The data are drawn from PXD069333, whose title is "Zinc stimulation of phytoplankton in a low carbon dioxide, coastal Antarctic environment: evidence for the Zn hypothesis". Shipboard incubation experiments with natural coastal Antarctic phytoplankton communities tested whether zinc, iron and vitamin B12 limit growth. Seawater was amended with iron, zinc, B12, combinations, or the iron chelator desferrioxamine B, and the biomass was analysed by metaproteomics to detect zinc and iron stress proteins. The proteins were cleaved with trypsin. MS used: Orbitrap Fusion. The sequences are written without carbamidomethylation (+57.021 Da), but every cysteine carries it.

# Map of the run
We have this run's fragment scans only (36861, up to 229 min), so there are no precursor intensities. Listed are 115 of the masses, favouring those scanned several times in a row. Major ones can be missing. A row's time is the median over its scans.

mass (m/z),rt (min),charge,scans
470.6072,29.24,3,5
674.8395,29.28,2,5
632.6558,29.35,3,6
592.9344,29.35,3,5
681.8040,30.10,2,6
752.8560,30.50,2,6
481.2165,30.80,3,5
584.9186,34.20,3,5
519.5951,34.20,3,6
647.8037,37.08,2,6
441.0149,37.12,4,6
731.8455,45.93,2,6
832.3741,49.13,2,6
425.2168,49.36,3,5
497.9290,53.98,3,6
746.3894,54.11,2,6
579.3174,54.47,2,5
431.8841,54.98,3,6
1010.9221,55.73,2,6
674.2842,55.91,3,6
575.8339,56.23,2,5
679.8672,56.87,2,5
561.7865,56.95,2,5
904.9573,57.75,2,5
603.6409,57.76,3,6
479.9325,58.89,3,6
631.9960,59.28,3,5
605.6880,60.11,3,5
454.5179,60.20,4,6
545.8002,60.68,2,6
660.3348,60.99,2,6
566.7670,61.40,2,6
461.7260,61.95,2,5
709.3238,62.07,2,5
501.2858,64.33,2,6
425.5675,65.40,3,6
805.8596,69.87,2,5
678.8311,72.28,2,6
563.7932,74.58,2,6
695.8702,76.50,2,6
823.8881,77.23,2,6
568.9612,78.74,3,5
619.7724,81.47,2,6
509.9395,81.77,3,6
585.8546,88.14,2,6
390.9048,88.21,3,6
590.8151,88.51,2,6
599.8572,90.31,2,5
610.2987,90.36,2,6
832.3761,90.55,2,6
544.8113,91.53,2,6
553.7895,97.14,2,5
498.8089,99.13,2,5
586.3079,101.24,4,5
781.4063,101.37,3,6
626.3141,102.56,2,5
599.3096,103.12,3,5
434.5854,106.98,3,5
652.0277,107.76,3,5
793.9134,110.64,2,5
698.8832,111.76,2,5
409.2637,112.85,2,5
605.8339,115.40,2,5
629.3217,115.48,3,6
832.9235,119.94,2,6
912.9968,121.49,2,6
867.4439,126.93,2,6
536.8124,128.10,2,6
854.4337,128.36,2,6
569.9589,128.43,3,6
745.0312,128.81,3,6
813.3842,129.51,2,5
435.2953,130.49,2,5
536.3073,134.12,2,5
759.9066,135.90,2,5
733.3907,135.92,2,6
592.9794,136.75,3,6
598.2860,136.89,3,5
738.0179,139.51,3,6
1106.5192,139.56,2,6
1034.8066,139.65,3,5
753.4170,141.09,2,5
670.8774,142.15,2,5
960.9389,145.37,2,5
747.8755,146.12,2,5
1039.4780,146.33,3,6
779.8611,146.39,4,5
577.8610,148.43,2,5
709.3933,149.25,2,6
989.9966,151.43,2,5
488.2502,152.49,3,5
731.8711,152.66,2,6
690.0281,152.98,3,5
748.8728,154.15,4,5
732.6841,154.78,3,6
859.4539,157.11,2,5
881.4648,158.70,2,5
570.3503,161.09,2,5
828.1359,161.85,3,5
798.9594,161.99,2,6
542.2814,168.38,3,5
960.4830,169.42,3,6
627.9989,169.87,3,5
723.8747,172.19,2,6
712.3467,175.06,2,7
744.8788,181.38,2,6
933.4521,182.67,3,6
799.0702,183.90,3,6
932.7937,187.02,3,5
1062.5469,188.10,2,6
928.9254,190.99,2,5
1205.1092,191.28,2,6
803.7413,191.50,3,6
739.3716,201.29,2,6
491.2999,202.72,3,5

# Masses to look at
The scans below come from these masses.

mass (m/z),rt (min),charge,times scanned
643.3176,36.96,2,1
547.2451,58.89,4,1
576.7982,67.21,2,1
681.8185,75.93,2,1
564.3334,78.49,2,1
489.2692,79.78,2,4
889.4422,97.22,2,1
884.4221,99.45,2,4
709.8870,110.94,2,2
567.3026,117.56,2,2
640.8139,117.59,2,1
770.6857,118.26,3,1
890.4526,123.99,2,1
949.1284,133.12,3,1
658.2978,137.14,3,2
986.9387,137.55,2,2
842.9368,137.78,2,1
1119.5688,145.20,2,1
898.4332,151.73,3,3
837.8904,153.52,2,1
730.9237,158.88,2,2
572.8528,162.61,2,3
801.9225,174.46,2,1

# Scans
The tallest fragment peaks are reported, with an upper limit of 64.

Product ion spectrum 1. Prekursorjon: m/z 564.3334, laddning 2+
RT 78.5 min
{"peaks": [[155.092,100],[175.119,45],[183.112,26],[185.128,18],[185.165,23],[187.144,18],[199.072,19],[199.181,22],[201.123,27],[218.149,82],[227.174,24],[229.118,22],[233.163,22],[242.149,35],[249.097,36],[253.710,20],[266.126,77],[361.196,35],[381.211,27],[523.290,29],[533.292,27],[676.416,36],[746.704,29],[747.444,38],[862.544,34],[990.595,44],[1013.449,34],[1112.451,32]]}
Annotation: 218.149 = y2 +AK; 381.211 = y3 +Y; 523.290 = y5 +AA; 862.544 = y8 +LLI; 990.595 = y9 +Q; 266.126 = b2 +HQ; 676.416 = b6; 747.444 = b7 +A; 201.123 = y2-NH3; 249.097 = b2-NH3; 361.196 = b3-H2O; 185.128 = int IA; 199.181 = int LL-CO; 227.174 = int LL; 242.149 = int QL
Proposed peptide: HQLLIAAYAK
Chance of being right: 0.99
Runners-up: none found

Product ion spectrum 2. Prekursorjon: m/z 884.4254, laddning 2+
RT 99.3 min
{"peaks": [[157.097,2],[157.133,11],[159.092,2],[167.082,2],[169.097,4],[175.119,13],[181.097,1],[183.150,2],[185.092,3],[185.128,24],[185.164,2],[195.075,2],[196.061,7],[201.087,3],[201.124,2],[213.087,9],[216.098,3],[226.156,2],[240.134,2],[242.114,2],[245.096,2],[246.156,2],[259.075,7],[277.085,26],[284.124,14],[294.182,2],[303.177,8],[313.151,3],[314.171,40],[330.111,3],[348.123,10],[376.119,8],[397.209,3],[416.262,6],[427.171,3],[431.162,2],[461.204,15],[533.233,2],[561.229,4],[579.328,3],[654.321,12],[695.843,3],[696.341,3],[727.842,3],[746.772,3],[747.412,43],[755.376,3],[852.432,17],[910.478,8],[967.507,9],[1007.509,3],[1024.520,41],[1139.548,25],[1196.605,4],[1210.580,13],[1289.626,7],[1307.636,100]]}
Annotation: 175.119 = y1 +R; 246.156 = y2 +A; 303.177 = y3 +G; 416.262 = y4 +L; 579.328 = y5 +Y; 747.412 = y7 +PA; 910.478 = y8 +Y; 967.507 = y9 +G; 1024.520 = y10 +G; 1139.548 = y11 +D; 1210.580 = y12 +A; 1307.636 = y13 +P; 654.321 = y13^2; 727.842 = y14^2 +M(ox); 185.128 = b2 +LA; 314.171 = b3 +E; 461.204 = b4 +M(ox); 1289.626 = y13-H2O; 695.843 = y14-CH4SO^2; 397.209 = b4-CH4SO; 157.133 = a2; 169.097 = int PA; 201.087 = int AE; 245.096 = int M(ox)P; 259.075 = int EM(ox)-H2O; 277.085 = int EM(ox); 284.124 = int PAD; 330.111 = int AEM(ox)-H2O; 348.123 = int AEM(ox); 431.162 = int M(ox)PAD; 561.229 = int PADGGY; 696.341 = y14-CH4SO^2+i
Proposed peptide: LAEM(ox)PADGGYPAYLGAR
Chance of being right: 0.75
Runners-up: none found

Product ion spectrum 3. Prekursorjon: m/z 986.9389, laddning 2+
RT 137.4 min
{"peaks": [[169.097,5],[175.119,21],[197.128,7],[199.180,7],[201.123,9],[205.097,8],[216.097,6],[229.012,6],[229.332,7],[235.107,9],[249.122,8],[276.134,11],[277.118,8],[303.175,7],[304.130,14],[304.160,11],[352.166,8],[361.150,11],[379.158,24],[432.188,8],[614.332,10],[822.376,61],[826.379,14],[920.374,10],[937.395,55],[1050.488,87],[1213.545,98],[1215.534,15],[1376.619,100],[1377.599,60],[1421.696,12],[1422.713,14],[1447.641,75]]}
Annotation: 175.119 = y1 +R; 304.160 = y2 +E; 822.376 = y6; 937.395 = y7 +D; 1050.488 = y8 +L; 1213.545 = y9 +Y; 1376.619 = y10 +Y; 1447.641 = y11 +A; 826.379 = y13^2 +GF; 379.158 = b4; 920.374 = y7-NH3; 304.130 = b3-H2O; 361.150 = b4-H2O; 205.097 = int FG; 235.107 = int SF; 276.134 = int GFA; 352.166 = int FGF
Proposed peptide: SSFGFAYYLDTCKEER
Chance of being right: 0.99
Runners-up: none found

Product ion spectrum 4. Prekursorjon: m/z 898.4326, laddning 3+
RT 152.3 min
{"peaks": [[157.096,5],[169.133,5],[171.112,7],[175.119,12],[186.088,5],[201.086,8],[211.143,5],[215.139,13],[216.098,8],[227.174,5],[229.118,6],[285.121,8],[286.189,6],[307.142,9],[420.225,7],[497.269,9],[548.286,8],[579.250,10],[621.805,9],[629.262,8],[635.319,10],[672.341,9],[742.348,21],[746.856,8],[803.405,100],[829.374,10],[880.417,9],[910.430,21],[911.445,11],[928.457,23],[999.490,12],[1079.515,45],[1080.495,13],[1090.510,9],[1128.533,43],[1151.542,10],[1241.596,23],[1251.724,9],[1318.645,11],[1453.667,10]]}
Annotation: 307.142 = y2 +CK; 420.225 = y3 +L; 548.286 = y4 +Q; 635.319 = y5 +S; 803.405 = y7 +PA; 1079.515 = y9 +FE; 629.262 = b5; 742.348 = b6 +L; 829.374 = b7 +S; 928.457 = b8 +V; 999.490 = b9 +A; 1128.533 = b10 +E; 1241.596 = b11 +I; 910.430 = b8-H2O; 171.112 = int VA; 201.086 = int AE; 215.139 = int IT; 216.098 = int TN; 497.269 = int PASQL
Proposed peptide: AYHEQLSVAEITNSAFEPASQLCK
Chance of being right: 0.99
Runners-up: none found

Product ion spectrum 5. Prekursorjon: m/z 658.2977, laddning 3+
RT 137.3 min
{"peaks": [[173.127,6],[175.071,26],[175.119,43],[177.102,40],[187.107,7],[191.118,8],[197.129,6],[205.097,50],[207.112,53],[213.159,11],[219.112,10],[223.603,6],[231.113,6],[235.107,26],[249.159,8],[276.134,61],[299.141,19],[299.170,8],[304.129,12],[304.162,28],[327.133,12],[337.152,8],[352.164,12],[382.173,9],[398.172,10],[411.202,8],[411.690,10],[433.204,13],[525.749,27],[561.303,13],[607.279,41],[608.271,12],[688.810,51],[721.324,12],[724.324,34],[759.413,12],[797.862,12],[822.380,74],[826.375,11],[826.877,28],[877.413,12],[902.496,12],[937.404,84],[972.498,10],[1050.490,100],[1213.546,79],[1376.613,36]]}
The same neutral mass as scan 3, in a different charge state and at about the same time. Recurring here: that scan's y1, y2, y6, y7, y8, y9, y10 and y13^2.
Annotation: 175.119 = y1 +R; 304.162 = y2 +E; 433.204 = y3 +E; 561.303 = y4 +K; 721.324 = y5 +C; 822.380 = y6 +T; 411.690 = y6^2; 937.404 = y7 +D; 1050.490 = y8 +L; 525.749 = y8^2; 1213.546 = y9 +Y; 607.279 = y9^2; 1376.613 = y10 +Y; 688.810 = y10^2; 724.324 = y11^2 +A; 797.862 = y12^2 +F; 826.375 = y13^2 +G; 175.071 = b2 +SS; 352.164 = y5-H2O^2; 304.129 = b3-H2O; 177.102 = int FG-CO; 191.118 = int FA-CO; 205.097 = int FG; 207.112 = int SF-CO; 219.112 = int FA; 235.107 = int SF; 276.134 = int GFA; 299.141 = int YY-CO; 327.133 = int YY; 382.173 = int FAY; 398.172 = int AYY
Proposed peptide: SSFGFAYYLDTCKEER
Chance of being right: 0.99
Runners-up: none found

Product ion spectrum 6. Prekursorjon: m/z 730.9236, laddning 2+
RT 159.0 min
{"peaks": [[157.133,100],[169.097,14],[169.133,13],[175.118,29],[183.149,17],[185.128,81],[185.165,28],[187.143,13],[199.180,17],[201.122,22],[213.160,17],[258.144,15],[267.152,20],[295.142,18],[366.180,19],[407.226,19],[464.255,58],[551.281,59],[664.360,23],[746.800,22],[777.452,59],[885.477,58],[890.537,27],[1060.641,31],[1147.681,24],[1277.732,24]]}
Annotation: 407.226 = y3 +PYK; 464.255 = y4 +G; 664.360 = y6 +VT; 777.452 = y7 +L; 890.537 = y8 +L; 1060.641 = y10 +GL; 1147.681 = y11 +S; 185.128 = b2 +AL; 157.133 = a2; 185.165 = int LV-CO; 201.122 = int VT; 213.160 = int LV; 258.144 = int SGL
Proposed peptide: ALESGLLLVTGPYK
Chance of being right: 0.99
Runners-up: none found

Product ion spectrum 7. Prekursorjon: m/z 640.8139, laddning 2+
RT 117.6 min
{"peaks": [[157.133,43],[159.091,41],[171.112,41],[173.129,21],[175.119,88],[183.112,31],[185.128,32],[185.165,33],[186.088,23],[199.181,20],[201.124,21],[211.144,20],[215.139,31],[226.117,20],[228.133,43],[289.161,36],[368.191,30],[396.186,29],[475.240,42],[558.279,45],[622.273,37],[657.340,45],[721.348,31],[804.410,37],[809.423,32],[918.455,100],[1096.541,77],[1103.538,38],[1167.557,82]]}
Annotation: 175.119 = y1 +R; 289.161 = y3 +GG; 475.240 = y4 +W; 622.273 = y5 +M(ox); 721.348 = y6 +V; 171.112 = b2 +LG; 228.133 = b3 +G; 558.279 = y5-CH4SO; 657.340 = y6-CH4SO; 804.410 = y7-CH4SO; 918.455 = y8-CH4SO; 1103.538 = y11-CH4SO; 396.186 = b5-NH3; 186.088 = int AN; 159.091 = imm(W)
Proposed peptide: LGGANFVM(ox)WGGR
Chance of being right: 0.99
Runners-up: none found

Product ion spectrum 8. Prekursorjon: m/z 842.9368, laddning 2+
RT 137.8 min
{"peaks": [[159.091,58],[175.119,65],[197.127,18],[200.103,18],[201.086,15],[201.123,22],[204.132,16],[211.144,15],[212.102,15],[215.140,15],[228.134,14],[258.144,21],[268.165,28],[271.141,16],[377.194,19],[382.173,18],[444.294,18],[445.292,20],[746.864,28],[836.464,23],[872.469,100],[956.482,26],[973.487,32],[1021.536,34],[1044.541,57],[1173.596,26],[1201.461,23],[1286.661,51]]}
Annotation: 175.119 = y1 +R; 377.194 = y3 +AM; 872.469 = y8; 1044.541 = y10 +AT; 1173.596 = y11 +E; 1286.661 = y12 +L; 200.103 = b2 +QA; 271.141 = b3 +A; 956.482 = y9-NH3; 382.173 = b4-NH3; 201.086 = int EA; 268.165 = int PGL
Proposed peptide: QAAQLEATPGLLDAMR
Chance of being right: 0.99
Runners-up: none found

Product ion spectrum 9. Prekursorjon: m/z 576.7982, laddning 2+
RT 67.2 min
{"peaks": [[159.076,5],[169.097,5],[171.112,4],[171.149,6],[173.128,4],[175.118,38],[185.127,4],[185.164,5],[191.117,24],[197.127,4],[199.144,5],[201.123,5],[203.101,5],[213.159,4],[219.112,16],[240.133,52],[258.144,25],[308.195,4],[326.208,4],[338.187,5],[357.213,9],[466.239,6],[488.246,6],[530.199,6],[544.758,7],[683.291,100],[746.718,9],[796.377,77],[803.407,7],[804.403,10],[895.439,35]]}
Annotation: 175.118 = y1 +R; 466.239 = y4 +GAY; 683.291 = y6 +GC; 796.377 = y7 +L; 895.439 = y8 +V; 159.076 = b2 +GT; 258.144 = b3 +V; 357.213 = b4 +V; 240.133 = b3-H2O; 171.112 = int LG; 171.149 = int VV-CO; 173.128 = int TV-CO; 185.164 = int VL-CO; 199.144 = int VV; 201.123 = int TV; 213.159 = int VL
Proposed peptide: GTVVLGCGAYR
Chance of being right: 0.99
Runners-up: none found

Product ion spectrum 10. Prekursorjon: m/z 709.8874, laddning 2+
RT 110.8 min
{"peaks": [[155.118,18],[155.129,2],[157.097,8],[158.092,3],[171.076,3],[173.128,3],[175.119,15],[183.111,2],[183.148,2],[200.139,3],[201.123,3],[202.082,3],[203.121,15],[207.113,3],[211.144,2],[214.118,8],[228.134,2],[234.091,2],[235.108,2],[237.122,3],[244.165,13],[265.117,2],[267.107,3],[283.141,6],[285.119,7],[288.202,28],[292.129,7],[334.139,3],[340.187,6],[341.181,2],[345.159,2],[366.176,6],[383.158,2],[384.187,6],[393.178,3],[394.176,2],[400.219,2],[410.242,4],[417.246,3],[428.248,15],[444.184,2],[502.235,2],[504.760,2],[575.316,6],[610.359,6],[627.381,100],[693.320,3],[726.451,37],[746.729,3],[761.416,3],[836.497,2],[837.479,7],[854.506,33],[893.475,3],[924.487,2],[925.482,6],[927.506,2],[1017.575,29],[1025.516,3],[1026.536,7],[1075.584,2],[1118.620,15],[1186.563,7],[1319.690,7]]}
Annotation: 175.119 = y1 +R; 288.202 = y2 +I; 417.246 = y3 +E; 627.381 = y5 +PI; 726.451 = y6 +V; 854.506 = y7 +Q; 1017.575 = y8 +Y; 1118.620 = y9 +T; 1319.690 = y12 +GGS; 157.097 = b2 +VG; 214.118 = b3 +G; 693.320 = b7; 158.092 = y1-NH3; 400.219 = y3-NH3; 610.359 = y5-NH3; 836.497 = y7-H2O; 837.479 = y7-NH3; 283.141 = b4-H2O; 384.187 = b5-H2O; 183.148 = int PI-CO; 200.139 = int QV-CO; 202.082 = int GGS; 211.144 = int PI; 228.134 = int QV; 237.122 = int TY-CO; 265.117 = int TY; 292.129 = int YQ; 340.187 = int PIE; 393.178 = int TYQ
Proposed peptide: VGGSTYQVPIEIR
Chance of being right: 0.99
Runners-up: none found

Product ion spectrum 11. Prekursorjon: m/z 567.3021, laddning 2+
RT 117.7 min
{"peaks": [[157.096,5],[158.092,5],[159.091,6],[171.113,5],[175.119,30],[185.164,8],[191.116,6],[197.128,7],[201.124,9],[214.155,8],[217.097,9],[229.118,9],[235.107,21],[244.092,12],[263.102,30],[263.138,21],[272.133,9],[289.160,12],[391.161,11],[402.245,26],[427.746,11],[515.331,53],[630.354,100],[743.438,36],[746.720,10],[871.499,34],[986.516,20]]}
Annotation: nothing assigned
Proposed peptide: not identified

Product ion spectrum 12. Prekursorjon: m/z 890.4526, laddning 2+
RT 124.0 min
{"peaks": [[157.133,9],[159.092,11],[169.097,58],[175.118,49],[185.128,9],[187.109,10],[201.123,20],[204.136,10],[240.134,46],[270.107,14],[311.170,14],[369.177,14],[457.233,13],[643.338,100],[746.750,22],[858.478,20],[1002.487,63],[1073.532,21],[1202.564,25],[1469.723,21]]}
Annotation: 175.118 = y1 +R; 643.338 = y5; 1002.487 = y8 +PFD; 1073.532 = y9 +A; 1202.564 = y10 +E; 1469.723 = y13 +PAV; 240.134 = b3 +AAP; 311.170 = b4 +A; 169.097 = int AP
Proposed peptide: AAPAPAVEAPFDPELER
Chance of being right: 0.85
Runners-up: none found

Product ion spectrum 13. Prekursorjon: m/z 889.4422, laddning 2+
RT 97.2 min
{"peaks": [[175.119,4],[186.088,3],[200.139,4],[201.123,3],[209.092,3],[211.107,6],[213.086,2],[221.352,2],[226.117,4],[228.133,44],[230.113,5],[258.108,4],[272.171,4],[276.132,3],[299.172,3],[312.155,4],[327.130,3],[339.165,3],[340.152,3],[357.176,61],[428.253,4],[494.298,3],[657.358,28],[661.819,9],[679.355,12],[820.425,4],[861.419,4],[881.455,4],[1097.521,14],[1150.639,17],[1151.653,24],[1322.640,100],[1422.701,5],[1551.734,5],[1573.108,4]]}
Annotation: 175.119 = y1 +R; 272.171 = y2 +P; 679.355 = y5 +PFY; 881.455 = y7 +TT; 1097.521 = y9 +SE; 1322.640 = y11 +PQ; 661.819 = y11^2; 228.133 = b2 +VQ; 357.176 = b3 +E; 211.107 = b2-NH3; 339.165 = b3-H2O; 340.152 = b3-NH3; 200.139 = a2; 226.117 = int PQ; 230.113 = int QE-CO; 258.108 = int QE
Proposed peptide: VQEVPQSETTPFYPR
Chance of being right: 0.99
Runners-up: none found

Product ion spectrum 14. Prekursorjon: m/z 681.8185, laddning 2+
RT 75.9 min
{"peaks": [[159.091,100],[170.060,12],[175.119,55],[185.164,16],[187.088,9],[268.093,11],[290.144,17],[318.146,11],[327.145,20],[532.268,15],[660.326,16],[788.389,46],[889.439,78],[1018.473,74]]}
Annotation: 175.119 = y1 +R; 290.144 = y2 +D; 532.268 = y4 +LE; 660.326 = y5 +Q; 788.389 = y6 +Q; 889.439 = y7 +T; 1018.473 = y8 +E; 327.145 = b3-H2O; 159.091 = imm(W)
Proposed peptide: ASWETQQLEDR
Chance of being right: 0.99
Runners-up: none found

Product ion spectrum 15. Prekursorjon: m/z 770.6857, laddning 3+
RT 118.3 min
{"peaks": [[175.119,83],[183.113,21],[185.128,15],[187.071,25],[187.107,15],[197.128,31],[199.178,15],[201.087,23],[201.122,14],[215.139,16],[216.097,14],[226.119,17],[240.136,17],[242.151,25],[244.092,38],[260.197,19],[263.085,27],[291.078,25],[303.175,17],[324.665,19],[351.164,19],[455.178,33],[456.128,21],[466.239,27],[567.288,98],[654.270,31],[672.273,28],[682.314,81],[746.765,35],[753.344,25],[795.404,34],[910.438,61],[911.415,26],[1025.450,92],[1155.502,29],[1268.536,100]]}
Annotation: 175.119 = y1 +R; 303.175 = y2 +Q; 466.239 = y3 +Y; 567.288 = y4 +T; 682.314 = y5 +D; 795.404 = y6 +L; 1025.450 = y8 +DD; 1268.536 = y10 +NE; 242.151 = b2 +QL; 455.178 = b4-NH3; 654.270 = b6-H2O; 753.344 = b7-H2O; 911.415 = b9-H2O; 187.071 = int DA; 197.128 = int TL-H2O; 201.087 = int AE; 215.139 = int TL; 216.097 = int NE-CO; 244.092 = int NE
Proposed peptide: QLDDAEVGTLNEDDLDTYQR
Chance of being right: 0.99
Runners-up: none found

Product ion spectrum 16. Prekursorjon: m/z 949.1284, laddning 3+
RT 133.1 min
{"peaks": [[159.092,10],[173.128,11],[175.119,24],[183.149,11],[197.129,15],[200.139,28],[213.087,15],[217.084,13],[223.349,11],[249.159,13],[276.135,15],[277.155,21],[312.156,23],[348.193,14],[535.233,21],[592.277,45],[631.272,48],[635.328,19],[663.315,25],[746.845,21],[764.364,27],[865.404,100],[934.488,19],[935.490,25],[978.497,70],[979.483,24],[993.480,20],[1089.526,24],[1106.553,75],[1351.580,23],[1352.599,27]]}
Annotation: 592.277 = y5; 663.315 = y6 +A; 764.364 = y7 +T; 865.404 = y8 +T; 978.497 = y9 +L; 277.155 = b2 +IY; 348.193 = b3 +A; 1106.553 = b10; 1089.526 = b10-NH3; 249.159 = a2; 200.139 = int AK; 213.087 = int PD; 276.135 = int FQ; 631.272 = int PDFVGD
Proposed peptide: IYAKPDFVGDPSSGGTFQLTTAGEQMK
Chance of being right: 0.90
Runners-up: none found

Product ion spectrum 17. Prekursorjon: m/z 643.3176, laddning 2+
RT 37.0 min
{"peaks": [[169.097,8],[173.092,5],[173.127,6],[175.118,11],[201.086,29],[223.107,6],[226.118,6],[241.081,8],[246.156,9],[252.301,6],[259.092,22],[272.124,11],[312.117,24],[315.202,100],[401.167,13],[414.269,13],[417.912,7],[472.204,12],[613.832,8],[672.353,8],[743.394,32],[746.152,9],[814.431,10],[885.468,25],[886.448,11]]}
Annotation: 315.202 = y3 +PAK; 414.269 = y4 +V; 672.353 = y6 +EE; 743.394 = y7 +A; 814.431 = y8 +A; 885.468 = y9 +A; 272.124 = b3 +AAE; 401.167 = b4 +E; 472.204 = b5 +A; 169.097 = int PA; 173.092 = int AE-CO; 201.086 = int AE; 241.081 = int EE-H2O; 259.092 = int EE
Proposed peptide: AAEEAAAEEVPAK
Chance of being right: 0.99
Runners-up: none found

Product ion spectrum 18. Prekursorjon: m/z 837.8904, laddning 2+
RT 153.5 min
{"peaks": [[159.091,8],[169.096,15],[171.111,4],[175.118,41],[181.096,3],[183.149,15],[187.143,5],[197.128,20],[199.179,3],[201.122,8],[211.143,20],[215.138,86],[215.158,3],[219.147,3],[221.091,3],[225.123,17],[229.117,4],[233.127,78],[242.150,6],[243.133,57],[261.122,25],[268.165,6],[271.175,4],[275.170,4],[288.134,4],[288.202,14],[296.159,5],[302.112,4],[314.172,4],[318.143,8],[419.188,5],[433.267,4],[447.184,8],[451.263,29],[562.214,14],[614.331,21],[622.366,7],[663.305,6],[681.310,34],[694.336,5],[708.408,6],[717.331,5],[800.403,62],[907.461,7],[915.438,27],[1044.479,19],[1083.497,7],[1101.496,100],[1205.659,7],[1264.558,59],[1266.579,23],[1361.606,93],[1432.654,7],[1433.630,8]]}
Annotation: nothing assigned
Proposed peptide: unidentified

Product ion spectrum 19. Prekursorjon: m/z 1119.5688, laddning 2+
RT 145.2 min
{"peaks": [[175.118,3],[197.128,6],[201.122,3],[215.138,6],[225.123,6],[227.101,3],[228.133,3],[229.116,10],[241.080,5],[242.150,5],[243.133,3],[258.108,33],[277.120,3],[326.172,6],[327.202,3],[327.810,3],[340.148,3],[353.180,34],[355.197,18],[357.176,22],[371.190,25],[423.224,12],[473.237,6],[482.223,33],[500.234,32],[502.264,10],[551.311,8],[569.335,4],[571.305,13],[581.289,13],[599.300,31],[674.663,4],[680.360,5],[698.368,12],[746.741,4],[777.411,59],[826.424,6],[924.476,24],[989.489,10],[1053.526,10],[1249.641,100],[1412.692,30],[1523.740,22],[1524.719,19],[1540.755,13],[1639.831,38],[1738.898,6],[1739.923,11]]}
Annotation: 423.224 = y3 +FEK; 551.311 = y4 +K; 680.360 = y5 +E; 777.411 = y6 +P; 924.476 = y7 +F; 1053.526 = y8 +E; 1249.641 = y10 +PV; 1412.692 = y11 +Y; 1540.755 = y12 +Q; 1639.831 = y13 +V; 1738.898 = y14 +V; 243.133 = b2 +EL; 371.190 = b3 +Q; 500.234 = b4 +E; 599.300 = b5 +V; 698.368 = b6 +V; 826.424 = b7 +Q; 989.489 = b8 +Y; 1523.740 = y12-NH3; 225.123 = b2-H2O; 353.180 = b3-H2O; 482.223 = b4-H2O; 581.289 = b5-H2O; 215.138 = a2; 571.305 = a5; 197.128 = int PV; 201.122 = int EV-CO; 227.101 = int PE; 228.133 = int VQ; 229.116 = int EV; 242.150 = int LQ; 258.108 = int QE; 326.172 = int PVE; 327.202 = int VVQ; 355.197 = int PEK; 357.176 = int QEV; 473.237 = int PVEF; 502.264 = int FPEK
Proposed peptide: ELQEVVQYPVEFPEKFEK
Chance of being right: 0.99
Runners-up: none found

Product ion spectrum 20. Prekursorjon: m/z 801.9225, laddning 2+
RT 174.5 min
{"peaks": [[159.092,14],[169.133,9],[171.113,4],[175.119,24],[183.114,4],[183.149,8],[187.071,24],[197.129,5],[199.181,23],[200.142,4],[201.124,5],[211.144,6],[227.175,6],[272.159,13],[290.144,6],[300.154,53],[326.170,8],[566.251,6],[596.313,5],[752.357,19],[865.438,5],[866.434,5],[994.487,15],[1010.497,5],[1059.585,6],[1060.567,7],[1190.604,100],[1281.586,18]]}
Annotation: 175.119 = y1 +R; 290.144 = y2 +D; 566.251 = y4 +FE; 752.357 = y6 +SV; 865.438 = y7 +I; 994.487 = y8 +E; 1190.604 = y10 +PV; 187.071 = b2 +GE; 300.154 = b3 +I; 272.159 = a3; 169.133 = int PV-CO; 183.114 = int IS-H2O; 183.149 = int IP-CO; 197.129 = int PV; 199.181 = int II-CO; 201.124 = int IS; 211.144 = int IP; 227.175 = int II; 326.170 = int PVE; 866.434 = y7+i
Proposed peptide: GEIIPVEISVFEDR
Chance of being right: 0.99
Runners-up: none found

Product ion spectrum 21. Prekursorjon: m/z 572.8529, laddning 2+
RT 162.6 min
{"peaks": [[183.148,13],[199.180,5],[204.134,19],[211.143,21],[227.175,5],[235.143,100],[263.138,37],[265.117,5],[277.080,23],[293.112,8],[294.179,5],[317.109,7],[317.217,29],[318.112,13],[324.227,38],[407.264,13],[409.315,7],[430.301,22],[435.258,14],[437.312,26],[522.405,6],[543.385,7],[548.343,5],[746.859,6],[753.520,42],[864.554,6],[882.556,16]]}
Annotation: 204.134 = y2 +GK; 317.217 = y3 +L; 430.301 = y4 +L; 543.385 = y5 +L; 753.520 = y7 +PL; 882.556 = y8 +E; 263.138 = b2 +VY; 864.554 = y8-H2O; 235.143 = a2; 183.148 = int PL-CO; 199.180 = int LL-CO; 211.143 = int PL; 227.175 = int LL; 265.117 = int YE-CO; 293.112 = int YE; 324.227 = int PLL; 437.312 = int PLLL
Proposed peptide: VYEPLLLLGK
Chance of being right: 0.99
Runners-up: none found

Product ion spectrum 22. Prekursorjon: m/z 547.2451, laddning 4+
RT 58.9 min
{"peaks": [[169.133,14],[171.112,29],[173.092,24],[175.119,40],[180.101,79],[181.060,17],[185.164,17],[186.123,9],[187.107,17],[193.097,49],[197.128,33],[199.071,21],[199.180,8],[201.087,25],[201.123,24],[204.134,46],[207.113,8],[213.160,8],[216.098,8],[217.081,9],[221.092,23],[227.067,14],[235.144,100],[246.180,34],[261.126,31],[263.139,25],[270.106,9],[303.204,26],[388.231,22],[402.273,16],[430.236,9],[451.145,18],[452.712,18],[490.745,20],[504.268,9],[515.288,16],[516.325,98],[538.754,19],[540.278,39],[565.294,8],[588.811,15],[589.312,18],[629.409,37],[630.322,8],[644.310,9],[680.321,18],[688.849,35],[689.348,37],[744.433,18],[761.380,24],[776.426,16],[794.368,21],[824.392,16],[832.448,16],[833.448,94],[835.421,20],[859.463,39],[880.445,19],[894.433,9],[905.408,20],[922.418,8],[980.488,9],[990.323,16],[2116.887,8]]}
Annotation: 516.325 = y5; 629.409 = y6 +I; 744.433 = y7 +D; 859.463 = y8 +D; 430.236 = y8^2; 540.278 = y10^2 +GY; 227.067 = b2-H2O; 217.081 = a2
Proposed peptide: EDEEKM(ox)DDVGYDDIGGVRK
Chance of being right: 0.90
Runners-up: none found

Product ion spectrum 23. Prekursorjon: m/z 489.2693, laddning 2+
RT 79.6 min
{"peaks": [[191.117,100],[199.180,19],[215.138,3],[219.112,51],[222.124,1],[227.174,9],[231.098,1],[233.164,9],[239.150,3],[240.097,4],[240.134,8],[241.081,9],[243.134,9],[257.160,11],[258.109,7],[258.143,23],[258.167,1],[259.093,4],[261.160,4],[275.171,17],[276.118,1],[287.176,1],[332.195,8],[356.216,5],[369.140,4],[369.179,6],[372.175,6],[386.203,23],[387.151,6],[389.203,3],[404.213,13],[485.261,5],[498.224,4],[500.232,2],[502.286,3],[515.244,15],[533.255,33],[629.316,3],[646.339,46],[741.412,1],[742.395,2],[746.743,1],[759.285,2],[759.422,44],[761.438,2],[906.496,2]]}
Annotation: nothing assigned
Proposed peptide: unknown

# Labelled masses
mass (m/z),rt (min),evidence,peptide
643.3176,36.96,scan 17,AAEEAAAEEVPAK
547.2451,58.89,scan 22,EDEEKM(ox)DDVGYDDIGGVRK
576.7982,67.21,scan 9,GTVVLGCGAYR
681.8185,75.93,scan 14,ASWETQQLEDR
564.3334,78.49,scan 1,HQLLIAAYAK
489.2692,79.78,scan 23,unassigned
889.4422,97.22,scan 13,VQEVPQSETTPFYPR
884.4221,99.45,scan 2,LAEM(ox)PADGGYPAYLGAR (uncertain)
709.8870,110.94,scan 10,VGGSTYQVPIEIR
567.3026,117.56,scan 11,unassigned
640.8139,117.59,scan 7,LGGANFVM(ox)WGGR
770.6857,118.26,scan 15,QLDDAEVGTLNEDDLDTYQR
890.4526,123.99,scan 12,AAPAPAVEAPFDPELER
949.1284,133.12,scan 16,IYAKPDFVGDPSSGGTFQLTTAGEQMK
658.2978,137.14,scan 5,SSFGFAYYLDTCKEER
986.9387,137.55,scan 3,SSFGFAYYLDTCKEER
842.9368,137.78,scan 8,QAAQLEATPGLLDAMR
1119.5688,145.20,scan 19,ELQEVVQYPVEFPEKFEK
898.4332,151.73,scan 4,AYHEQLSVAEITNSAFEPASQLCK
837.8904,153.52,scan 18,unassigned
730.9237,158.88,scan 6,ALESGLLLVTGPYK
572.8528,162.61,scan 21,VYEPLLLLGK
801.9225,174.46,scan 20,GEIIPVEISVFEDR